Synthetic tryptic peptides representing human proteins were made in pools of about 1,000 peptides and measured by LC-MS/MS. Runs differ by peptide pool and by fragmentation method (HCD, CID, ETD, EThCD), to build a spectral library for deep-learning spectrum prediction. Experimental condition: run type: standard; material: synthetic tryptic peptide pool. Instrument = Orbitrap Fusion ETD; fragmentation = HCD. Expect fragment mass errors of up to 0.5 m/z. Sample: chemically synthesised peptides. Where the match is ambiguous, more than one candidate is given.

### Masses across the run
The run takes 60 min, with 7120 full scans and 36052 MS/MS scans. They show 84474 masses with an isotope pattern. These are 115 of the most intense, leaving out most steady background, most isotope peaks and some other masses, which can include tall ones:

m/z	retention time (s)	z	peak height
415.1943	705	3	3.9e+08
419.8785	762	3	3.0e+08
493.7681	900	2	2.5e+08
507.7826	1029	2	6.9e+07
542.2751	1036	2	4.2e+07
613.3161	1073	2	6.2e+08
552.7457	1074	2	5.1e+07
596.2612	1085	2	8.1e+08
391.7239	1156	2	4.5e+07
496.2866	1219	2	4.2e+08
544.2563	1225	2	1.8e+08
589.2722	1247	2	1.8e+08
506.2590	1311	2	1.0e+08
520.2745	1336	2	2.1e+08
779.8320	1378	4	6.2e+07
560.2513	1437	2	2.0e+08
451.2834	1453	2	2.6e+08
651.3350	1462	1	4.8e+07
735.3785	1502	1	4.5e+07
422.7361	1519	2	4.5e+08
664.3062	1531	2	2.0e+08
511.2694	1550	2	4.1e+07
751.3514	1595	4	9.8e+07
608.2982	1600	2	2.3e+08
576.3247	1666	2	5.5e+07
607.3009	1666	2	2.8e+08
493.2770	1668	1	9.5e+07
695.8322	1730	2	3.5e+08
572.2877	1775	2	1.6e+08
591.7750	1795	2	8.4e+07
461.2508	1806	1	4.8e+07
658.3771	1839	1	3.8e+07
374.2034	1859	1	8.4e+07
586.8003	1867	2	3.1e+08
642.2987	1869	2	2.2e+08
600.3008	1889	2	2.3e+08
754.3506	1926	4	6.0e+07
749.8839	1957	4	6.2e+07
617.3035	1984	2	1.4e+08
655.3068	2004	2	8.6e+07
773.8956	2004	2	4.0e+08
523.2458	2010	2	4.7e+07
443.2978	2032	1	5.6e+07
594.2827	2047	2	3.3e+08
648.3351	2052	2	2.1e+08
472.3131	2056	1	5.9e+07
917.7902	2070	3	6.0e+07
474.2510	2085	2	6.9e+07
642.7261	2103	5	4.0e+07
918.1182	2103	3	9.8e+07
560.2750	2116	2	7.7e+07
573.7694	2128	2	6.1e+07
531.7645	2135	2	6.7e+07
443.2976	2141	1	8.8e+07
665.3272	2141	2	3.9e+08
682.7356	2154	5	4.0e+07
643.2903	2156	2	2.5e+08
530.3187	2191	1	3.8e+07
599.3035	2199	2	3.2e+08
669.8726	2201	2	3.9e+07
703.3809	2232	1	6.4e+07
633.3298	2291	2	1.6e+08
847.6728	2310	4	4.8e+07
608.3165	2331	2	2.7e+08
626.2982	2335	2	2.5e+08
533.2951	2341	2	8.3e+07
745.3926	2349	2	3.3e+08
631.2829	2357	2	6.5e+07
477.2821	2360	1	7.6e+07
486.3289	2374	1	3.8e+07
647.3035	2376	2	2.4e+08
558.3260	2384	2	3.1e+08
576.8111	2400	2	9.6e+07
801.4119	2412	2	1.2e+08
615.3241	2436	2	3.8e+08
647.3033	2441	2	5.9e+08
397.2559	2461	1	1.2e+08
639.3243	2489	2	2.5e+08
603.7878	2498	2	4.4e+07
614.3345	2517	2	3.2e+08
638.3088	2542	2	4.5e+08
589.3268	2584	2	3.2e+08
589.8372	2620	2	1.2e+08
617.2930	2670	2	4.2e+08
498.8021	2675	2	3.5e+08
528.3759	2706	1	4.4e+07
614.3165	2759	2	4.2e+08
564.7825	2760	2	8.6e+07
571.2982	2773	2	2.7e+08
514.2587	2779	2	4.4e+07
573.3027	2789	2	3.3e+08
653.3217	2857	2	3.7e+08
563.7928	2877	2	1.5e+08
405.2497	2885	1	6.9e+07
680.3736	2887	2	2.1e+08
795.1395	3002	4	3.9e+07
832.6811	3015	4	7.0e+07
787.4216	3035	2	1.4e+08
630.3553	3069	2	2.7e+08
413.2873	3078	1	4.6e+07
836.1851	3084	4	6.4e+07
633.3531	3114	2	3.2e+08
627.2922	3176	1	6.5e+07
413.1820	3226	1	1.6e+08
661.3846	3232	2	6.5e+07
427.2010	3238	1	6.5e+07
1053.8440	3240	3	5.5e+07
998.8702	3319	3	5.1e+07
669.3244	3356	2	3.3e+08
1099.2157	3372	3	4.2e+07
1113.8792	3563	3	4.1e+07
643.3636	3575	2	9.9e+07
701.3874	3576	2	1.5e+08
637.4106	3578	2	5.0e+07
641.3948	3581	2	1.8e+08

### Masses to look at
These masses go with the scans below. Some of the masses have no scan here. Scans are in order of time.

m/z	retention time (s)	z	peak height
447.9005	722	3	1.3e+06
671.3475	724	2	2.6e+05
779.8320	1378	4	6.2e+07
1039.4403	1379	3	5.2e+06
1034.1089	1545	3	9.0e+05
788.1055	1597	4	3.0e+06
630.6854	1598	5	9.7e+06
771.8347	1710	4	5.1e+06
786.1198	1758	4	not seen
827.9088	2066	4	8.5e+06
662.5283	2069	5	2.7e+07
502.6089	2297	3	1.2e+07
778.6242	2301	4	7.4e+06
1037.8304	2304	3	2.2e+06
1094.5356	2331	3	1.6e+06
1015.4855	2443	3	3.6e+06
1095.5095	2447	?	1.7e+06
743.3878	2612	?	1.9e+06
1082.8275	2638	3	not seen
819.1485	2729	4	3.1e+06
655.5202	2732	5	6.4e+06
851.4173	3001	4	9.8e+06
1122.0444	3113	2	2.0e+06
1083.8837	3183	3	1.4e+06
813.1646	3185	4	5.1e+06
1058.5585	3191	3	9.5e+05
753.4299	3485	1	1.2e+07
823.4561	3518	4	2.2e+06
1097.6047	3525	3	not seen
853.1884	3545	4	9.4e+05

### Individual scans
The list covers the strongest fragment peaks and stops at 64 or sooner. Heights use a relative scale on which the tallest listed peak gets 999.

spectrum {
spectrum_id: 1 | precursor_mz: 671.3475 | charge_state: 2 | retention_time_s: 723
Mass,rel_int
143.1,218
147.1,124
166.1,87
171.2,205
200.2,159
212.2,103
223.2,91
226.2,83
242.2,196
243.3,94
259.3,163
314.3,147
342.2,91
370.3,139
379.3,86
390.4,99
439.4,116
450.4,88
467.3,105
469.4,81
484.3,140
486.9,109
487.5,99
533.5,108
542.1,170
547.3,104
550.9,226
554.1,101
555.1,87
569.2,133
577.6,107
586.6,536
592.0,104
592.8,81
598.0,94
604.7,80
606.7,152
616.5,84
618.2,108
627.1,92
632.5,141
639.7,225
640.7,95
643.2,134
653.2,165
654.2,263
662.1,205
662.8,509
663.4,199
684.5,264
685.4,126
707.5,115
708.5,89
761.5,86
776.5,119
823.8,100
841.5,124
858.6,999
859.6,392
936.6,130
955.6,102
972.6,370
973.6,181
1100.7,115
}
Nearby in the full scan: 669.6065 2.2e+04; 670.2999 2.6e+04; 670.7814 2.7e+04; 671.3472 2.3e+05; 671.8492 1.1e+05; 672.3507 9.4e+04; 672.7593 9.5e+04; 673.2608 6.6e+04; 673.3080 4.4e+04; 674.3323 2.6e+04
Peaks accounted for: 147.1: y1, 390.4: y3, 632.5: y5, 761.5: y6, 858.6: y7, 972.6: y8, 486.9: y8 2+, 1100.7: y9, 550.9: y9 2+, 586.6: y10 2+, 171.2: b2, 242.2: b3, 370.3: b4, 484.3: b5, 841.5: y7-NH3, 955.6: y8-NH3, 467.3: b5-NH3, 143.1: a2, 662.8: precursor-H2O 2+, 859.6: y7 isotope, 973.6: y8 isotope
Best hit: GLAQNPENQSRK
Confidence: 99%

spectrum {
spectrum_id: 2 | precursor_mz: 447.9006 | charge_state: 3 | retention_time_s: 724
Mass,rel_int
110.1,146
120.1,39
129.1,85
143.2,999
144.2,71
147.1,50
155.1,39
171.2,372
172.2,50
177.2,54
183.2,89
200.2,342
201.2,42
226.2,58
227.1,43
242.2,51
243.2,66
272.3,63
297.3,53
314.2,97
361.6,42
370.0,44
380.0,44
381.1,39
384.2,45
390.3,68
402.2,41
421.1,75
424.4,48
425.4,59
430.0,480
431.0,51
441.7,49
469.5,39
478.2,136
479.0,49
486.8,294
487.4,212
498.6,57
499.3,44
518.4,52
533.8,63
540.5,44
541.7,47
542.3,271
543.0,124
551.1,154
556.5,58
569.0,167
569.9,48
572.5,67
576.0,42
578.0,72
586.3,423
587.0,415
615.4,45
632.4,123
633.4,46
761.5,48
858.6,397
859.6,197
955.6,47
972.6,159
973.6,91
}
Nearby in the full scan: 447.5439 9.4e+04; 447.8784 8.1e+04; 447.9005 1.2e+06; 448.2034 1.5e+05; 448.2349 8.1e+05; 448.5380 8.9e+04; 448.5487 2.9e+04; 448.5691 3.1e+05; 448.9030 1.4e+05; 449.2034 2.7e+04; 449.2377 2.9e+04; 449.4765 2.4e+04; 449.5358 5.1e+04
Same neutral mass as scan 1, in a different charge state and at about the same time. Recurring here: scan 1's y3, y5, y6, y7, y8, y8 2+, y9 2+ and y10 2+.
Peaks accounted for: 147.1: y1, 390.3: y3, 518.4: y4, 632.4: y5, 761.5: y6, 858.6: y7, 430.0: y7 2+, 972.6: y8, 486.8: y8 2+, 551.1: y9 2+, 586.3: y10 2+, 171.2: b2, 242.2: b3, 129.1: y1-H2O, 615.4: y5-NH3, 143.2: a2, 478.2: y8-H2O 2+ or y8-NH3 2+, 633.4: y5 isotope, 859.6: y7 isotope, 973.6: y8 isotope
Best hit: GLAQNPENQSRK
Confidence: 99%

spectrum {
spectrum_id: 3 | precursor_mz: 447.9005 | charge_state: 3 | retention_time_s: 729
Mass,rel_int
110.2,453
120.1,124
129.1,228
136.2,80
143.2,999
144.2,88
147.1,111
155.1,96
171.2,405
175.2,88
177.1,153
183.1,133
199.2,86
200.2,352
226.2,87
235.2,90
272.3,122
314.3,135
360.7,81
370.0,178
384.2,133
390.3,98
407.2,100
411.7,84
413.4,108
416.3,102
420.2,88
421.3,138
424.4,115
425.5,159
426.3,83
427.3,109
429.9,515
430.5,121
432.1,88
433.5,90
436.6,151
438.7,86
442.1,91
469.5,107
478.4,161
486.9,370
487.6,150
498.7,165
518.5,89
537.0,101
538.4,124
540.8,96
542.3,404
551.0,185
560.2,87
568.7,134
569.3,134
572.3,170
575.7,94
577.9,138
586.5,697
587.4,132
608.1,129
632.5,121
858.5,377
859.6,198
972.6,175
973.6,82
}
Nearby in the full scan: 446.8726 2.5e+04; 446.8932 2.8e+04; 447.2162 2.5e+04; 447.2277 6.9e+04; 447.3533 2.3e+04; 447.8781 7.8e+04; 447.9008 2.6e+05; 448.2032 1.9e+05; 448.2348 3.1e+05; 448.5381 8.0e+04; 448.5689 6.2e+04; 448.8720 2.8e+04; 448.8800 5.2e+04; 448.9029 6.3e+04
Same precursor as scan 2 and at about the same time. The peaks in common include scan 2's y4, y5, y7, y7 2+, y8, y8 2+, y9 2+ and y10 2+.
Peaks accounted for: 147.1: y1, 390.3: y3, 518.5: y4, 632.5: y5, 858.5: y7, 429.9: y7 2+, 972.6: y8, 486.9: y8 2+, 551.0: y9 2+, 586.5: y10 2+, 171.2: b2, 129.1: y1-H2O, 143.2: a2, 442.1: precursor-H2O 3+, 859.6: y7 isotope, 973.6: y8 isotope
Best hit: GLAQNPENQSRK
Confidence: 99%

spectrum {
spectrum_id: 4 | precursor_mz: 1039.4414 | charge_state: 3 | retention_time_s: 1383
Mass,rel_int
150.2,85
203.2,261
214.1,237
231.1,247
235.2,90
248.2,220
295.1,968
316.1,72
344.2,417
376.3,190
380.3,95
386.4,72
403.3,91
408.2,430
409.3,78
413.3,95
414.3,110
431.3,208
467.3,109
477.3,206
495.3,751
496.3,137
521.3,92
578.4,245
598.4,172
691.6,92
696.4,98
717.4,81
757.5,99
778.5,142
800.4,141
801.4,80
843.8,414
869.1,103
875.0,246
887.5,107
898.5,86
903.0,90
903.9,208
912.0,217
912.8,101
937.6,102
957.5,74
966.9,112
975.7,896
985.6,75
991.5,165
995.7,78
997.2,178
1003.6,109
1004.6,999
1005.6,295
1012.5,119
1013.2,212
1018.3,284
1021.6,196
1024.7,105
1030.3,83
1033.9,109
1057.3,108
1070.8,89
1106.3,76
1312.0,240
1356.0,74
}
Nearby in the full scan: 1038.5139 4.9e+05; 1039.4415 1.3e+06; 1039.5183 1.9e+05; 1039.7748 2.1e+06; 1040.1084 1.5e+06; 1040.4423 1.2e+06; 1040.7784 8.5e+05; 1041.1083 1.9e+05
Peaks accounted for: 248.2: y2, 521.3: y5, 578.4: y6, 691.6: y7, 778.5: y8, 1004.6: y10, 843.8: y17 2+, 912.0: y18 2+, 1013.2: y20 2+, 1070.8: y21 2+, 1106.3: y22 2+, 1312.0: y26 2+, 875.0: y26 3+, 295.1: b2, 408.2: b3, 495.3: b4, 887.5: b17 2+, 1057.3: b20 2+, 957.5: b28 3+, 903.0: y18-H2O 2+, 477.3: b4-H2O, 380.3: a3, 1033.9: precursor-H2O 3+, 409.3: b3 isotope, 496.3: b4 isotope, 1005.6: y10 isotope
Best hit: M[+15.9949]M[+15.9949]LSPDQAADSDHPSSAHSDPESLGGTDTK
Confidence: 99%

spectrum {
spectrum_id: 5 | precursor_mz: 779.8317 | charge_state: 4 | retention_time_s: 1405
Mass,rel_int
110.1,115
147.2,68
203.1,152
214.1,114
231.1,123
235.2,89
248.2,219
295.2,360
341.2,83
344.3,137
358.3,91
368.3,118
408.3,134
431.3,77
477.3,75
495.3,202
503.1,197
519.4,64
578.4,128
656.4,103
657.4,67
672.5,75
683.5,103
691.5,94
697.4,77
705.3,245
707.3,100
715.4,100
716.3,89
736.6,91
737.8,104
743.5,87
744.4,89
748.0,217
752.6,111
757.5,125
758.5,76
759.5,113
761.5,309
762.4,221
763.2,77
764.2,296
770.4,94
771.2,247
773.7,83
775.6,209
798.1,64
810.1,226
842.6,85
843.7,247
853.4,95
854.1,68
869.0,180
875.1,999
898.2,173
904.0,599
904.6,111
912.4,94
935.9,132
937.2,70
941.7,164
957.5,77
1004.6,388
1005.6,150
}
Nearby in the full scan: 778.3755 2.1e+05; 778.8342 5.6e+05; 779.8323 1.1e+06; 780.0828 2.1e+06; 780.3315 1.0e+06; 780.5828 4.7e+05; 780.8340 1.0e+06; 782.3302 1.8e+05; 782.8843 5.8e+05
The same neutral mass as scan 4, in a different charge state and at about the same time. The peaks in common include scan 4's b4, b28 3+, y2, y6, y7, y10, y17 2+ and y26 3+.
Peaks accounted for: 147.2: y1, 248.2: y2, 578.4: y6, 691.5: y7, 1004.6: y10, 503.1: y10 2+, 672.5: y13 2+, 843.7: y17 2+, 875.1: y26 3+, 904.0: y27 3+, 295.2: b2, 408.3: b3, 495.3: b4, 707.3: b6, 957.5: b28 3+, 477.3: b4-H2O, 761.5: y23 3+ or y8-NH3, 775.6: precursor-H2O 4+, 110.1: H immonium, 1005.6: y10 isotope
Best hit: M[+15.9949]M[+15.9949]LSPDQAADSDHPSSAHSDPESLGGTDTK
Confidence: 99%

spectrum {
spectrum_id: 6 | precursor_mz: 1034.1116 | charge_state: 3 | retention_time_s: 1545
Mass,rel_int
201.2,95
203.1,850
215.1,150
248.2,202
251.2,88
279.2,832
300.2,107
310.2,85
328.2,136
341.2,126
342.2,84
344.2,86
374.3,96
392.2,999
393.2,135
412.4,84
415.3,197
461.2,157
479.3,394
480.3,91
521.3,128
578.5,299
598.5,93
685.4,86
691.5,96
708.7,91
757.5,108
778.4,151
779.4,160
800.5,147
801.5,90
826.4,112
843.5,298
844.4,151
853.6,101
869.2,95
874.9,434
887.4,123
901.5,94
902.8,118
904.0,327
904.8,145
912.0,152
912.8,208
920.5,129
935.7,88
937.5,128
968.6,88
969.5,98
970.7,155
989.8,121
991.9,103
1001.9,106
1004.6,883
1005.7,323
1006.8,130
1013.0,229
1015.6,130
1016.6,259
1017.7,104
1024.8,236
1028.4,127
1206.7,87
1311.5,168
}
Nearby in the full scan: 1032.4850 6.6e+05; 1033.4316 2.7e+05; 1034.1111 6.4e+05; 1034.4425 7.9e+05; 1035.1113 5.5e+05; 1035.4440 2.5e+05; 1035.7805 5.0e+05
Relative to scan 5, the neutral mass is about 15.98 Da lighter. Recurring here: scan 5's y2, y6, y7, y10, y17 2+, y26 3+ and y27 3+. Moved by the same mass: that scan's b2 to 279.2, b3 to 392.2, b4 to 479.3.
Peaks accounted for: 248.2: y2, 521.3: y5, 578.5: y6, 691.5: y7, 778.4: y8, 1004.6: y10, 1206.7: y12, 843.5: y17 2+, 912.0: y18 2+, 969.5: y19 2+, 1013.0: y20 2+, 1311.5: y26 2+, 874.9: y26 3+, 904.0: y27 3+, 279.2: b2, 392.2: b3, 479.3: b4, 800.5: b15 2+, 374.3: b3-H2O, 461.2: b4-H2O, 251.2: a2, 1028.4: precursor-H2O 3+, 393.2: b3 isotope, 480.3: b4 isotope, 1005.7: y10 isotope
Best hit: M[+15.9949]MLSPDQAADSDHPSSAHSDPESLGGTDTK
Confidence: 60%
Other candidates: MM[+15.9949]LSPDQAADSDHPSSAHSDPESLGGTDTK (confidence 40%)
The peaks do not settle the modification site.

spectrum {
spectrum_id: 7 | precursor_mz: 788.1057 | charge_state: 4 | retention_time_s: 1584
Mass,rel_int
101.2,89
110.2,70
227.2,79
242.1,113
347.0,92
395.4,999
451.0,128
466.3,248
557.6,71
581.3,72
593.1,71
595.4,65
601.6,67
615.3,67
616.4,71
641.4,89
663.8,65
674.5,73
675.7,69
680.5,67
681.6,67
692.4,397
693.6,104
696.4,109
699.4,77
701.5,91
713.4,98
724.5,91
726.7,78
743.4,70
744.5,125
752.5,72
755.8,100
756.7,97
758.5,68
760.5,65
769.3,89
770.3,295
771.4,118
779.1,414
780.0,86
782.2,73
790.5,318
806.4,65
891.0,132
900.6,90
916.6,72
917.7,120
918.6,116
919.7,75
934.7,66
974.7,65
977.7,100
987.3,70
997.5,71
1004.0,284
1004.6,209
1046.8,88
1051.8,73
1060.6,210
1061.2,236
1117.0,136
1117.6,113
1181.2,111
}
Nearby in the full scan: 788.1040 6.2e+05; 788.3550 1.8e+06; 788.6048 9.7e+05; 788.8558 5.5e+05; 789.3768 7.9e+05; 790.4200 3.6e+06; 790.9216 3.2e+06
Peaks accounted for: 466.3: y4, 595.4: y5, 395.4: y7 2+, 917.7: y8, 974.7: y17 2+, 1046.8: y19 2+, 916.6: b9, 987.3: b10, 779.1: b16 2+, 891.0: b18 2+, 1004.0: b20 2+, 1060.6: b21 2+, 1117.0: b22 2+, 1181.2: b23 2+, 900.6: y8-NH3, 242.1: b3-H2O, 1051.8: b21-H2O 2+, 347.0: y6 2+ or b7 2+, 692.4: y6 or b7, 110.2: H immonium
Best hit: GSDTDSEHSAAGSPPC[+57.0215]HSPELLQPPEPGHR
Confidence: 90%

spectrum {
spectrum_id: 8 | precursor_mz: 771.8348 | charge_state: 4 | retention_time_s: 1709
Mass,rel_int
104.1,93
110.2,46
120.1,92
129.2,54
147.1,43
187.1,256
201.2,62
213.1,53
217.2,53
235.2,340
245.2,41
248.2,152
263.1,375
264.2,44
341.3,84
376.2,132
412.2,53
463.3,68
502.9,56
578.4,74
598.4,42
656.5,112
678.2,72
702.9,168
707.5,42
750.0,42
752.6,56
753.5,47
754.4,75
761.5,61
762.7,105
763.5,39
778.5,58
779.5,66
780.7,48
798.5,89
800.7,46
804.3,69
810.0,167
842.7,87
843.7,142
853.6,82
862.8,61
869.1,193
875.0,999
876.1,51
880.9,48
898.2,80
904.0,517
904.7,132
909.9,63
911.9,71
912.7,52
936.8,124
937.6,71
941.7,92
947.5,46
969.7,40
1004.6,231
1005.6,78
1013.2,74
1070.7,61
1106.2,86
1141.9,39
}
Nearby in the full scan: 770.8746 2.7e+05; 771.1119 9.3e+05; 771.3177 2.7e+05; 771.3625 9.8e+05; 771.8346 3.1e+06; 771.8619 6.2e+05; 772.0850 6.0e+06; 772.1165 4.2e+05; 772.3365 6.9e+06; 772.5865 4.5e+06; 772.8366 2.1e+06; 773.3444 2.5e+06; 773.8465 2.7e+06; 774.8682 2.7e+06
Compared with scan 5, the neutral mass is about 31.99 Da lighter. The peaks in common include scan 5's y1, y2, y6, y10, y10 2+, y17 2+, y26 3+ and y27 3+. Moved by the same mass: that scan's b2 to 263.1, b3 to 376.2, b4 to 463.3.
Peaks accounted for: 147.1: y1, 248.2: y2, 578.4: y6, 778.5: y8, 1004.6: y10, 502.9: y10 2+, 843.7: y17 2+, 911.9: y18 2+, 969.7: y19 2+, 1013.2: y20 2+, 1070.7: y21 2+, 1106.2: y22 2+, 842.7: y25 3+, 875.0: y26 3+, 904.0: y27 3+, 941.7: y28 3+, 263.1: b2, 376.2: b3, 463.3: b4, 129.2: y1-H2O, 245.2: b2-H2O, 235.2: a2, 104.1: M immonium, 110.2: H immonium, 1005.6: y10 isotope
Best hit: MMLSPDQAADSDHPSSAHSDPESLGGTDTK
Confidence: 99%

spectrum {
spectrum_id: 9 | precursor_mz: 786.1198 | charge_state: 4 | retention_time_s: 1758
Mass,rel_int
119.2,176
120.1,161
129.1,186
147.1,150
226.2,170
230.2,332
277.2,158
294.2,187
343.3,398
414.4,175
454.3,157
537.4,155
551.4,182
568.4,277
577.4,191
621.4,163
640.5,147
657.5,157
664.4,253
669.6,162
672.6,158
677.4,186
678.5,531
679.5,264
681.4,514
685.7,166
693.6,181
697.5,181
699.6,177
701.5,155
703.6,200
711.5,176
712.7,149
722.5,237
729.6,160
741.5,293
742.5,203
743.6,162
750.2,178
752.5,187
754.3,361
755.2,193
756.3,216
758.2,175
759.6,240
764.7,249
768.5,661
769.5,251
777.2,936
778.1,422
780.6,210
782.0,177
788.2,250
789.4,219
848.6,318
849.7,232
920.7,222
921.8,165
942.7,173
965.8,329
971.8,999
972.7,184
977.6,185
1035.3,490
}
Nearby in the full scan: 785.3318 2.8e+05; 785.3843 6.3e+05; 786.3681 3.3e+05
Peaks accounted for: 147.1: y1, 343.3: y3, 414.4: y4, 577.4: y5, 678.5: y6, 777.2: y7, 848.6: y8, 537.4: y10 2+, 942.7: y25 3+, 971.8: y26 3+, 230.2: b2, 977.6: b17 2+, 1035.3: b18 2+, 129.1: y1-H2O, 679.5: y6 isotope, 778.1: y7 isotope
Best hit: TQSEDRVELDSQSPHDEDPQAVTYAPVK
Confidence: 90%

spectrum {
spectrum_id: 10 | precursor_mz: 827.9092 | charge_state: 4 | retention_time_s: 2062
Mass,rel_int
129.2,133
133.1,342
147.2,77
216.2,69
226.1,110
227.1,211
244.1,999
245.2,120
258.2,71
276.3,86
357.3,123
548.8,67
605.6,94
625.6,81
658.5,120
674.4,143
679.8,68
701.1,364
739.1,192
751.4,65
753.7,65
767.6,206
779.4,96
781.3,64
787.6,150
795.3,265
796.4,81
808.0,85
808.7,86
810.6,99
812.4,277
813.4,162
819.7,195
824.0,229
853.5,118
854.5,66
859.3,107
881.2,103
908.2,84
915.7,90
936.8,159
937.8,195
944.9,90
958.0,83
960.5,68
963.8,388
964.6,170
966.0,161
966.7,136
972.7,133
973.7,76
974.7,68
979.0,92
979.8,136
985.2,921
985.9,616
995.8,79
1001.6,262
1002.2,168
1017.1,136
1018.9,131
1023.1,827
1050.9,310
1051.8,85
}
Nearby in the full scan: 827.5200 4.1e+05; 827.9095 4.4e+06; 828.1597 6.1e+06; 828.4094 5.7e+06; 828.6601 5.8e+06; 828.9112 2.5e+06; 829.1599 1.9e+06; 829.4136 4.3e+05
Peaks accounted for: 147.2: y1, 276.3: y2, 674.4: y6, 787.6: y7, 915.7: y8, 972.7: y9, 812.4: y14 2+, 881.2: y15 2+, 937.8: y16 2+, 625.6: y16 3+, 1002.2: y17 2+, 1050.9: y18 2+, 701.1: y18 3+, 966.0: y25 3+, 985.2: y26 3+, 244.1: b2, 548.8: b10 2+, 605.6: b11 2+, 129.2: y1-H2O, 258.2: y2-H2O, 226.1: b2-H2O, 227.1: b2-NH3, 216.2: a2, 357.3: b3 or y3-H2O, 908.2: b16-H2O 2+ or y23 3+, 979.0: b26 3+ or y26-H2O 3+, 973.7: y9 isotope
Best hit: DQLGSSFHSHLPELHM[+15.9949]FQTQGKIGNQVEK
Confidence: 99%

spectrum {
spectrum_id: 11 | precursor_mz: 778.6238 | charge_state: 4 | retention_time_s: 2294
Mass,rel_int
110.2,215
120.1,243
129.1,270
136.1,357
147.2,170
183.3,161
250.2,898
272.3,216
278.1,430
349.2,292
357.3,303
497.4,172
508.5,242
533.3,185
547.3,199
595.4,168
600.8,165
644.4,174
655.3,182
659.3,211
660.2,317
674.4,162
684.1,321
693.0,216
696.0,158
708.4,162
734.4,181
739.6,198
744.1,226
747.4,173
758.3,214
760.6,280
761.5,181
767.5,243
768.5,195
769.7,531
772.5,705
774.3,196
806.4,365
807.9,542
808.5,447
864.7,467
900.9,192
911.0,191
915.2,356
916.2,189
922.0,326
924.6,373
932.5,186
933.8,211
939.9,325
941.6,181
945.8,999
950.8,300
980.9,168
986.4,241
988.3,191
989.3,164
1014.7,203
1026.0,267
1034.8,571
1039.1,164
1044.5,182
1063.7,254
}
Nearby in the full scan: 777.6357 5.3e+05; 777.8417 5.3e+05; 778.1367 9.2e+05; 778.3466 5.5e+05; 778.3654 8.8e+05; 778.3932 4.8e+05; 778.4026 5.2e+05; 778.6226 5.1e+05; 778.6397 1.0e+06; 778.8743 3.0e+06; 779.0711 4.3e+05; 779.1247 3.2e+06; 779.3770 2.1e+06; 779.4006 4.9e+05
Peaks accounted for: 272.3: y2, 659.3: y7, 806.4: y8, 1063.7: y11, 600.8: y12 2+, 644.4: y13 2+, 708.4: y14 2+, 772.5: y16 2+, 807.9: y17 2+, 864.7: y18 2+, 915.2: y19 2+, 950.8: y20 2+, 986.4: y21 2+, 1034.8: y22 2+, 922.0: y27 3+, 945.8: y28 3+, 278.1: b2, 349.2: b3, 1044.5: b8, 693.0: b12 2+, 769.7: b22 3+, 497.4: y5-H2O, 250.2: a2, 744.1: y15 2+ or b6, 774.3: precursor-H2O 4+, 110.2: H immonium, 120.1: F immonium, 136.1: Y immonium
Best hit: NYAFTM[+15.9949]HYPAATLAGAQSHGSIFSGTAAPR
Confidence: 99%

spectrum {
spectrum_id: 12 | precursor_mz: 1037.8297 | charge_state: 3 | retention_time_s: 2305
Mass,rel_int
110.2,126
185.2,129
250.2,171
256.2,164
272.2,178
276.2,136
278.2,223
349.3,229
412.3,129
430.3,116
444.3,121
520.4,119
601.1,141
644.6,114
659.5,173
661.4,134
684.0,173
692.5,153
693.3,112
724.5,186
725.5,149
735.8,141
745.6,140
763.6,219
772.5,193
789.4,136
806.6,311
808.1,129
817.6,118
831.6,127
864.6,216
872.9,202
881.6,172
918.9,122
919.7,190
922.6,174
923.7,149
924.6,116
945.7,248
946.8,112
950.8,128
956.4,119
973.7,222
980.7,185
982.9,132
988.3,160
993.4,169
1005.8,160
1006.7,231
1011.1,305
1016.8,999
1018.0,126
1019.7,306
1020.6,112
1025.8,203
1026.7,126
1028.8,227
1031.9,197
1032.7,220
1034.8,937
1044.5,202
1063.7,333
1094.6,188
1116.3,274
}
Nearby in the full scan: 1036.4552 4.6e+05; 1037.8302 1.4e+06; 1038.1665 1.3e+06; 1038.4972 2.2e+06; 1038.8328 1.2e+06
Same neutral mass as scan 11, at another charge and at about the same time. Recurring here: that scan's y11, y12 2+, y13 2+, y16 2+, y17 2+, y18 2+, y20 2+ and y22 2+.
Peaks accounted for: 272.2: y2, 659.5: y7, 806.6: y8, 919.7: y9, 1006.7: y10, 1063.7: y11, 601.1: y12 2+, 644.6: y13 2+, 772.5: y16 2+, 808.1: y17 2+, 864.6: y18 2+, 950.8: y20 2+, 1034.8: y22 2+, 1116.3: y23 2+, 278.2: b2, 349.3: b3, 881.6: b7, 1044.5: b8, 250.2: a2, 110.2: H immonium
Best hit: NYAFTM[+15.9949]HYPAATLAGAQSHGSIFSGTAAPR
Confidence: 99%

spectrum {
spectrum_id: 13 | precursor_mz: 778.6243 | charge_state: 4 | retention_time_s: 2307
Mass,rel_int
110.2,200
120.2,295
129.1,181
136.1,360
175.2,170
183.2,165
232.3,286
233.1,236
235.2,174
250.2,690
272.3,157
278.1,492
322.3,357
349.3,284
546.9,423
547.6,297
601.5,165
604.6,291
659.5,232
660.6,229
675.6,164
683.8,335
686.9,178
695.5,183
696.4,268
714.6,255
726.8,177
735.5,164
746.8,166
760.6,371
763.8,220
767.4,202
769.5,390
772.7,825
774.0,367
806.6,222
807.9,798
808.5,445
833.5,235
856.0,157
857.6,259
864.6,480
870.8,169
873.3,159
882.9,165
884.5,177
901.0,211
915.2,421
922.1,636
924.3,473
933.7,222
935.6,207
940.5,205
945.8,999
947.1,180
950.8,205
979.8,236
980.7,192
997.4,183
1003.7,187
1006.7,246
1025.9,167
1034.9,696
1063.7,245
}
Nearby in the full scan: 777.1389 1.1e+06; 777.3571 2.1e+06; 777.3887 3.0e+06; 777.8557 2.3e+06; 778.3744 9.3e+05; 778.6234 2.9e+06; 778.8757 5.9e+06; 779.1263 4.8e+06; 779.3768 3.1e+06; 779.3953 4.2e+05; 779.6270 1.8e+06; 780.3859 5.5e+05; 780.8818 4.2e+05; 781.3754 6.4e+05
Same neutral mass as scan 12, at another charge and at about the same time. Shared peaks include that scan's y8, y10, y11, y16 2+, y17 2+, y18 2+, y20 2+ and y22 2+.
Peaks accounted for: 175.2: y1, 272.3: y2, 659.5: y7, 806.6: y8, 1006.7: y10, 1063.7: y11, 772.7: y16 2+, 807.9: y17 2+, 864.6: y18 2+, 915.2: y19 2+, 950.8: y20 2+, 1034.9: y22 2+, 922.1: y27 3+, 945.8: y28 3+, 278.1: b2, 349.3: b3, 683.8: b19 3+, 769.5: b22 3+, 250.2: a2, 110.2: H immonium, 120.2: F immonium, 136.1: Y immonium
Best hit: NYAFTM[+15.9949]HYPAATLAGAQSHGSIFSGTAAPR
Confidence: 90%

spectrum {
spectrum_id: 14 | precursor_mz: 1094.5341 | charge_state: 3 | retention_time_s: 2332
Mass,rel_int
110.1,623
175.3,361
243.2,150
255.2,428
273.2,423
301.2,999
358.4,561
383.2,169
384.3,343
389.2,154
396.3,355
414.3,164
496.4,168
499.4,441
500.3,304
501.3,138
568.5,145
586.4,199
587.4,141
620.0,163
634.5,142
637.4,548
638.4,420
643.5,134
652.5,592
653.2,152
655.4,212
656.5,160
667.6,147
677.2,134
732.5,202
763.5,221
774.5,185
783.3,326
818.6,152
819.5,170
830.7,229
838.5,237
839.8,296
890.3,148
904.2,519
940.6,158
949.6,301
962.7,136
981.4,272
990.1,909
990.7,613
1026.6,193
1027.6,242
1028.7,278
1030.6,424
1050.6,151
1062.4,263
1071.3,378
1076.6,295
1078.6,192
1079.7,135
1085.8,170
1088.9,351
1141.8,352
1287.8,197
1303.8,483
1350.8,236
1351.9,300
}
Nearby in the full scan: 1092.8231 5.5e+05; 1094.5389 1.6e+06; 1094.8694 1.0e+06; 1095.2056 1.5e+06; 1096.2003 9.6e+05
Peaks accounted for: 175.3: y1, 634.5: y6, 763.5: y7, 949.6: y9, 1078.6: y10, 1303.8: y13, 652.5: y13 2+, 1071.3: y21 2+, 301.2: b2, 414.3: b3, 1028.7: b8, 1141.8: b9, 620.0: b10 2+, 732.5: b12 2+, 783.3: b13 2+, 839.8: b14 2+, 904.2: b15 2+, 990.1: b17 2+, 358.4: y3-NH3, 396.3: b3-H2O, 981.4: b17-H2O 2+, 273.2: a2, 1088.9: precursor-H2O 3+, 110.1: H immonium, 1079.7: y10 isotope
Best hit: HYLSEELRLPPQTLEGDPGAEGEEGTTTVR
Confidence: 99%

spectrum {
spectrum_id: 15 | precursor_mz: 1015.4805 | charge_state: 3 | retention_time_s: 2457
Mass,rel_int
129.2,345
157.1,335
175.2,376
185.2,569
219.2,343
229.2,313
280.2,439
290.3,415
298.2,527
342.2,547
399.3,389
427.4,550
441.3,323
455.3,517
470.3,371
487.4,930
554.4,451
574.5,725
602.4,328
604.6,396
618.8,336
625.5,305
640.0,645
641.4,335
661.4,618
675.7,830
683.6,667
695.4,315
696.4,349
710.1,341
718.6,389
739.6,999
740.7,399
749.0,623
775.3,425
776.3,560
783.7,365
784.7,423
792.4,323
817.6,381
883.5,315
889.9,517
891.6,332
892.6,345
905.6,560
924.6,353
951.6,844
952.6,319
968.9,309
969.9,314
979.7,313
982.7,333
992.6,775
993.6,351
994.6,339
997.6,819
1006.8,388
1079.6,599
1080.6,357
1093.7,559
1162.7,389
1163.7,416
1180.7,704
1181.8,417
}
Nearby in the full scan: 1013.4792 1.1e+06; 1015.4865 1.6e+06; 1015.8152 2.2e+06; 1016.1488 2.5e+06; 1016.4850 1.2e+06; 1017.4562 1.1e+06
Peaks accounted for: 175.2: y1, 487.4: y4, 574.5: y5, 661.4: y6, 905.6: y8, 992.6: y9, 1079.6: y10, 1180.7: y11, 739.6: y14 2+, 775.3: y15 2+, 427.4: b4, 604.6: b11 2+, 640.0: b12 2+, 675.7: b13 2+, 749.0: b14 2+, 784.7: b15 2+, 993.6: y9 isotope, 1080.6: y10 isotope, 1181.8: y11 isotope
Best hit: PLESLSLHGC[+57.0215]LAAM[+15.9949]APSITSSEDSSPSQR
Confidence: 98%

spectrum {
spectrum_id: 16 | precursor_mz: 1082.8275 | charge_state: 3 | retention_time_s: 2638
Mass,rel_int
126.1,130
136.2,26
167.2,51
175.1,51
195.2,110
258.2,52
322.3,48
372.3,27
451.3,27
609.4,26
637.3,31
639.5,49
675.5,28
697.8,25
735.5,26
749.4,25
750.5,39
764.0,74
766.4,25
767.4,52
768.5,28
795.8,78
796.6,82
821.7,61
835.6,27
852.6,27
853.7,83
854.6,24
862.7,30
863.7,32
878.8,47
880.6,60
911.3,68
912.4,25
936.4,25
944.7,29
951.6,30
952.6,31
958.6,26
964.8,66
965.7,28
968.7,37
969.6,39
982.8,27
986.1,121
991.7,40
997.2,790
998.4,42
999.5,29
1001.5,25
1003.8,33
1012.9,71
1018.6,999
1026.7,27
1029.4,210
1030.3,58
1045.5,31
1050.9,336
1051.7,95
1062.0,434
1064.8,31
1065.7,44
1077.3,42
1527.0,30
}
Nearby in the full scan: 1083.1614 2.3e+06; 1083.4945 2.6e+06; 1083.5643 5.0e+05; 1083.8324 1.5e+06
Peaks accounted for: 175.1: y1, 322.3: y2, 451.3: y3, 969.6: y7, 853.7: y13 2+, 968.7: y15 2+, 986.1: y25 3+, 1527.0: y26 2+, 1050.9: y27 3+, 195.2: b2, 675.5: b7, 1062.0: b20 2+, 167.2: a2, 136.2: Y immonium
Best hit: PPPPGTQGVVYFADDDNTYSRELFEEM[+15.9949]R
Confidence: 90%

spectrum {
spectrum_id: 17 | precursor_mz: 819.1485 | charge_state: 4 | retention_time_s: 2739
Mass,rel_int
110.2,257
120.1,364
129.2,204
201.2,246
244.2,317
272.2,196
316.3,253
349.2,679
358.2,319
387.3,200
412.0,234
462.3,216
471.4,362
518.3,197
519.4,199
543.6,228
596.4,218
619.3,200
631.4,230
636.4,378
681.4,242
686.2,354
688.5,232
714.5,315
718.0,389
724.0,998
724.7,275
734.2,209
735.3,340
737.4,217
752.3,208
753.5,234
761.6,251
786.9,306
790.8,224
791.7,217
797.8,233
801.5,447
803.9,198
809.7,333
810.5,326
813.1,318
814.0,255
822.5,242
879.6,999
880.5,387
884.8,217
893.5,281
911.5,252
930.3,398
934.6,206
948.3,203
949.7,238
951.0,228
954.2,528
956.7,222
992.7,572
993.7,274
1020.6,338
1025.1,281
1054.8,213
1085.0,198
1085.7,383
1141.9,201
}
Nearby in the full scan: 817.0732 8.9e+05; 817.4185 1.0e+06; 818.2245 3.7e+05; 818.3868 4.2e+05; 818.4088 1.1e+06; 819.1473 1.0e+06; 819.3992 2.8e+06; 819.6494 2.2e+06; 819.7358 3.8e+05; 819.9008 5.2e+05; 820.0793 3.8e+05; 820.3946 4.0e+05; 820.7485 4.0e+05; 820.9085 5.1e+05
Peaks accounted for: 272.2: y2, 636.4: y5, 735.3: y6, 822.5: y7, 412.0: y7 2+, 879.6: y8, 992.7: y9, 911.5: y24 3+, 930.3: y25 3+, 954.2: y26 3+, 201.2: b2, 316.3: b3, 949.7: b10, 956.7: b18 2+, 681.4: b19 3+, 1085.0: b20 2+, 724.0: b20 3+, 1141.9: b21 2+, 761.6: b21 3+, 110.2: H immonium, 880.5: y8 isotope, 993.7: y9 isotope
Best hit: ISDVAGPHGDHSC[+57.0215]SLQHLEQIIGSVSNYPR
Confidence: 99%

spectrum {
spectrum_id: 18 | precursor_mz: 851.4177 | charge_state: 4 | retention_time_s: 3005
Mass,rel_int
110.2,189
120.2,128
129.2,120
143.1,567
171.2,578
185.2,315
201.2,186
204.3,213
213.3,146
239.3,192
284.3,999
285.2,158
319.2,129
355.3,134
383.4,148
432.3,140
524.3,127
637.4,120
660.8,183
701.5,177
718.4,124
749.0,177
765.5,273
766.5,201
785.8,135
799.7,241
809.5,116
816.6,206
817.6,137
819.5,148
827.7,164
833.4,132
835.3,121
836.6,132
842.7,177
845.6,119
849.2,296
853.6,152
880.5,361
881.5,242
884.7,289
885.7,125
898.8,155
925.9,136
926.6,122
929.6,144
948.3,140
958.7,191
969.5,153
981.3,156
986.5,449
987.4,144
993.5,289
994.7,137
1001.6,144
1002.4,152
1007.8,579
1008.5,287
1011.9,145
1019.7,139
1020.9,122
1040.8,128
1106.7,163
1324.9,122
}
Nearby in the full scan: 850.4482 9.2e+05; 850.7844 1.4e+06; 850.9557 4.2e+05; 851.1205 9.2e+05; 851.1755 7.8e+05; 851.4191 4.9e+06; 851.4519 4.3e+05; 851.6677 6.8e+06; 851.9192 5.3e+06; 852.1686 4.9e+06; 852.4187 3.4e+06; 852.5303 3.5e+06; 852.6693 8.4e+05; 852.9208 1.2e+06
Peaks accounted for: 204.3: y2, 319.2: y3, 432.3: y4, 765.5: y7, 880.5: y8, 993.5: y9, 1106.7: y10, 1007.8: y26 3+, 171.2: b2, 284.3: b3, 383.4: b4, 129.2: y1-H2O, 143.1: a2, 355.3: a4, 969.5: b9-H2O or y25 3+, 110.2: H immonium, 120.2: F immonium, 994.7: y9 isotope
Best hit: GILVNM[+15.9949]DNNIIQHYSNHVAFLLDM[+15.9949]GELDGK
Confidence: 99%

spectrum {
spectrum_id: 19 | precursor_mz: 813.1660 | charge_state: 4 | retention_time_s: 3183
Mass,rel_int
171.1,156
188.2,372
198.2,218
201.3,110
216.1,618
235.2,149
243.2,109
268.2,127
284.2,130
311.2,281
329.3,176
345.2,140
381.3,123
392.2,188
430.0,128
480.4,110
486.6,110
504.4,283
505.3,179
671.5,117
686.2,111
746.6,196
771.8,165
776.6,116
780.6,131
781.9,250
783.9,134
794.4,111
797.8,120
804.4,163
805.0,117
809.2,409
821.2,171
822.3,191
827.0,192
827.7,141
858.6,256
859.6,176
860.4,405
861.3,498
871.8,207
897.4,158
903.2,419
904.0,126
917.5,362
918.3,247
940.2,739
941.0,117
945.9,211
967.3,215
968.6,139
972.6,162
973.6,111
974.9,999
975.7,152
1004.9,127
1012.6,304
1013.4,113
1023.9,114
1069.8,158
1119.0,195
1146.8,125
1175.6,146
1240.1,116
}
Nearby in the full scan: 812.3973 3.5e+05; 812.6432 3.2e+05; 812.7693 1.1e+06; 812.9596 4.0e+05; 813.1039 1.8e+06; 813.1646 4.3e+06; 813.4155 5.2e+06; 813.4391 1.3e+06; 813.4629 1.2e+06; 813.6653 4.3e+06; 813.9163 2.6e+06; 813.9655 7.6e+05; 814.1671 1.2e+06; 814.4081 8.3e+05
Compared with scan 2, this peptide measures about 1907.95 Da heavier. The peaks in common include scan 2's y7, y7 2+ and y8.
Peaks accounted for: 381.3: y6 2+, 858.6: y7, 430.0: y7 2+, 972.6: y8, 671.5: y12 2+, 771.8: y14 2+, 822.3: y15 2+, 871.8: y16 2+, 940.2: y17 2+, 1004.9: y18 2+, 1119.0: y20 2+, 1175.6: y21 2+, 783.9: y21 3+, 1240.1: y22 2+, 827.0: y22 3+, 903.2: y24 3+, 1012.6: y27 3+, 216.1: b2, 329.3: b3, 804.4: b14 2+, 311.2: b3-H2O, 188.2: a2, 859.6: y7 isotope, 973.6: y8 isotope
Best hit: NTLSQEVEIVEEHVTSLGLAQNPENQSRK
Confidence: 99%

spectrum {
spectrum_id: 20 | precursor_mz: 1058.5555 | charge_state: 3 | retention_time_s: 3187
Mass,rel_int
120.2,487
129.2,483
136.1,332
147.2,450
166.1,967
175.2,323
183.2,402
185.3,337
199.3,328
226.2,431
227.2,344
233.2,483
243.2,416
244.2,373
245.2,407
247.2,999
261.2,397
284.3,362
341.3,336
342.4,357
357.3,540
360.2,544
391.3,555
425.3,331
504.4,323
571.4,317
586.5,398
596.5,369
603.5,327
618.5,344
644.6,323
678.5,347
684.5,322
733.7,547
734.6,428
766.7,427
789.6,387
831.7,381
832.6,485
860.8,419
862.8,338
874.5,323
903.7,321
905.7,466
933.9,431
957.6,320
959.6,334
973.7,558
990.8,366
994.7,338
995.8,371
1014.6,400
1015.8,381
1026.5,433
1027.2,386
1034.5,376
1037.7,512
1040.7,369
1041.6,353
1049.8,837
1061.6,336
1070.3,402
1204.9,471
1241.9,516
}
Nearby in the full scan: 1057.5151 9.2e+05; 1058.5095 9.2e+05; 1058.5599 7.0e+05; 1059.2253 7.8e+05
Peaks accounted for: 147.2: y1, 1241.9: y11, 905.7: y16 2+, 933.9: y17 2+, 990.8: y18 2+, 1204.9: y23 2+, 247.2: b2, 360.2: b3, 120.2: F immonium, 136.1: Y immonium
Best hit: VM[+15.9949]LENYGNVASLGFPVPKPELISQLEQGK
Confidence: 99%

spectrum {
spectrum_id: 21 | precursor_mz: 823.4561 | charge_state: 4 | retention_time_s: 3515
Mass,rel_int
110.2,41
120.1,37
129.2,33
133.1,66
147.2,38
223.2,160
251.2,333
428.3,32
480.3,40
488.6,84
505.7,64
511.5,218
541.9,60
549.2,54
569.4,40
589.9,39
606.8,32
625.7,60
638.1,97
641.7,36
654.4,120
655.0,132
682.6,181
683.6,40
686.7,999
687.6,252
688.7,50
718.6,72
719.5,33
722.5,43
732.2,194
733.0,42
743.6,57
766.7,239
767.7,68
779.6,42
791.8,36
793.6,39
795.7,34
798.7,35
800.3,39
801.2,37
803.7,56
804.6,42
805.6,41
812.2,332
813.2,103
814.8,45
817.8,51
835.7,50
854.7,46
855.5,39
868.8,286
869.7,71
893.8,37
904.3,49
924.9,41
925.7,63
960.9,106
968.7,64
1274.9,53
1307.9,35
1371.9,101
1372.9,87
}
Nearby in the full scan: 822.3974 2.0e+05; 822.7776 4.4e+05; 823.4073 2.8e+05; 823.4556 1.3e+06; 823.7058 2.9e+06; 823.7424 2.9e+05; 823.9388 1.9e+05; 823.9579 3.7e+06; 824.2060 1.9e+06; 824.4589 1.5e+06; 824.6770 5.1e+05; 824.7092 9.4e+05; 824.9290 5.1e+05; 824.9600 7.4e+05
Peaks accounted for: 147.2: y1, 480.3: y4, 803.7: y7, 1274.9: y11, 638.1: y11 2+, 1371.9: y12, 686.7: y12 2+, 251.2: b2, 718.6: b6, 968.7: b8, 682.6: b12 2+, 732.2: b13 2+, 812.2: b14 2+, 868.8: b15 2+, 960.9: b17 2+, 129.2: y1-H2O, 223.2: a2 or b4 2+, 719.5: b6 isotope, 1372.9: y12 isotope
Best hit: HIPPC[+57.0215]IHIPLANVC[+57.0215]ILAPPM[+15.9949]LNPIIYGIK
Confidence: 99%

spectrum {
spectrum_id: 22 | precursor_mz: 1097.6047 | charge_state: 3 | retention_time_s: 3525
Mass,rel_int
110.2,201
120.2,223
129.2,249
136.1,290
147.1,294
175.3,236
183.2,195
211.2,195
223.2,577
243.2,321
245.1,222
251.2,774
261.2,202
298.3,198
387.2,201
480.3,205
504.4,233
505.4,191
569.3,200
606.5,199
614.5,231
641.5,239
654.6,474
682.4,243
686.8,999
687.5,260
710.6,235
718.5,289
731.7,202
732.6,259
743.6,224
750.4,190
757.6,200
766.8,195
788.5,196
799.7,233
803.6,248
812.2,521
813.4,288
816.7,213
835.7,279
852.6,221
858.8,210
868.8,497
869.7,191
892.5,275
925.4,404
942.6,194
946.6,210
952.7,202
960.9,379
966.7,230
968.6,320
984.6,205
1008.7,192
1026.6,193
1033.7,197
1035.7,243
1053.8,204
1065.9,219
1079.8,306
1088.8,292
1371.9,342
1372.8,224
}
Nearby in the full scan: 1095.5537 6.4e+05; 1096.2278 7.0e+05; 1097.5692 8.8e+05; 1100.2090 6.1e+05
Same neutral mass as scan 21, in a different charge state and at about the same time. Recurring here: scan 21's b14 2+, b15 2+, b17 2+, y1, y4, y7, y12 and y12 2+.
Peaks accounted for: 147.1: y1, 480.3: y4, 803.6: y7, 1371.9: y12, 686.8: y12 2+, 858.8: y23 3+, 251.2: b2, 718.5: b6, 968.6: b8, 682.4: b12 2+, 812.2: b14 2+, 868.8: b15 2+, 925.4: b16 2+, 960.9: b17 2+, 129.2: y1-H2O, 223.2: a2 or b4 2+, 110.2: H immonium, 136.1: Y immonium, 1372.8: y12 isotope
Best hit: HIPPC[+57.0215]IHIPLANVC[+57.0215]ILAPPM[+15.9949]LNPIIYGIK
Confidence: 99%

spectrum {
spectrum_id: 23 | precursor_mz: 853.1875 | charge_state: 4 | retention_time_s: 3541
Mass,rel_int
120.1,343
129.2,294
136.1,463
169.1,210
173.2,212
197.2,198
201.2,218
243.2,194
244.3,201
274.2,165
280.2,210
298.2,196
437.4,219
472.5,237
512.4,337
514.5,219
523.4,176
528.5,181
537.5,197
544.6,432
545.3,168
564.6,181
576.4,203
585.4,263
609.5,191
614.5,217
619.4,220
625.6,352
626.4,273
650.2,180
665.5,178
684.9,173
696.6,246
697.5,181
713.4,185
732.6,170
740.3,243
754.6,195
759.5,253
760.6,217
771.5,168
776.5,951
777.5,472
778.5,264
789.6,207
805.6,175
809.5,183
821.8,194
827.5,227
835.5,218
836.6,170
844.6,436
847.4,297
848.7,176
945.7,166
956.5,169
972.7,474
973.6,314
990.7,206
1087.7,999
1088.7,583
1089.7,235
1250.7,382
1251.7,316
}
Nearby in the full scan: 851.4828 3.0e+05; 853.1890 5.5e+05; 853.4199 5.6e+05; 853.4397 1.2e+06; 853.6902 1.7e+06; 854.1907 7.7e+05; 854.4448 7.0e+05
Peaks accounted for: 512.4: y4, 625.6: y5, 696.6: y6, 827.5: y7, 990.7: y8, 1087.7: y9, 544.6: y9 2+, 1250.7: y10, 789.6: y13 2+, 945.7: y25 3+, 243.2: b2, 576.4: b4, 776.5: b6, 437.4: b7 2+, 972.7: b8, 537.5: b9 2+, 244.3: y2-H2O, 809.5: y7-H2O, 759.5: b6-NH3, 771.5: b14-H2O 2+, 120.1: F immonium, 136.1: Y immonium, 777.5: b6 isotope, 1088.7: y9 isotope, 1251.7: y10 isotope
Best hit: KNWFSLPVTATAENC[+57.0215]ILTIYPYMAIHLDK
Confidence: 99%

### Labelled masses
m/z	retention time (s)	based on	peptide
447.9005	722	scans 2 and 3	GLAQNPENQSRK
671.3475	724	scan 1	GLAQNPENQSRK
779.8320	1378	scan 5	M[+15.9949]M[+15.9949]LSPDQAADSDHPSSAHSDPESLGGTDTK
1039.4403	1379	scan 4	M[+15.9949]M[+15.9949]LSPDQAADSDHPSSAHSDPESLGGTDTK
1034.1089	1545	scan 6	M[+15.9949]MLSPDQAADSDHPSSAHSDPESLGGTDTK (site uncertain)
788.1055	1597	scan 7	GSDTDSEHSAAGSPPC[+57.0215]HSPELLQPPEPGHR
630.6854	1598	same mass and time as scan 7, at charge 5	GSDTDSEHSAAGSPPC[+57.0215]HSPELLQPPEPGHR
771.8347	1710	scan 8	MMLSPDQAADSDHPSSAHSDPESLGGTDTK
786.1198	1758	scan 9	TQSEDRVELDSQSPHDEDPQAVTYAPVK
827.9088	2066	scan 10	DQLGSSFHSHLPELHM[+15.9949]FQTQGKIGNQVEK
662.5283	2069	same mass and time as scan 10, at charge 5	DQLGSSFHSHLPELHM[+15.9949]FQTQGKIGNQVEK
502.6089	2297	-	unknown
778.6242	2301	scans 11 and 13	NYAFTM[+15.9949]HYPAATLAGAQSHGSIFSGTAAPR
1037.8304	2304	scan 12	NYAFTM[+15.9949]HYPAATLAGAQSHGSIFSGTAAPR
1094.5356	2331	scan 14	HYLSEELRLPPQTLEGDPGAEGEEGTTTVR
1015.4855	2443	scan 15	PLESLSLHGC[+57.0215]LAAM[+15.9949]APSITSSEDSSPSQR
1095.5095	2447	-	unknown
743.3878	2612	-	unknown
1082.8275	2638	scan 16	PPPPGTQGVVYFADDDNTYSRELFEEM[+15.9949]R
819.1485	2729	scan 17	ISDVAGPHGDHSC[+57.0215]SLQHLEQIIGSVSNYPR
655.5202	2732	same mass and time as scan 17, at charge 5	ISDVAGPHGDHSC[+57.0215]SLQHLEQIIGSVSNYPR
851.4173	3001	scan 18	GILVNM[+15.9949]DNNIIQHYSNHVAFLLDM[+15.9949]GELDGK
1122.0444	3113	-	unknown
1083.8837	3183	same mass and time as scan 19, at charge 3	NTLSQEVEIVEEHVTSLGLAQNPENQSRK
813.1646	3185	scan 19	NTLSQEVEIVEEHVTSLGLAQNPENQSRK
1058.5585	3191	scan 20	VM[+15.9949]LENYGNVASLGFPVPKPELISQLEQGK
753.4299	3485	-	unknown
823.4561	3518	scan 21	HIPPC[+57.0215]IHIPLANVC[+57.0215]ILAPPM[+15.9949]LNPIIYGIK
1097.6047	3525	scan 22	HIPPC[+57.0215]IHIPLANVC[+57.0215]ILAPPM[+15.9949]LNPIIYGIK
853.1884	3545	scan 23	KNWFSLPVTATAENC[+57.0215]ILTIYPYMAIHLDK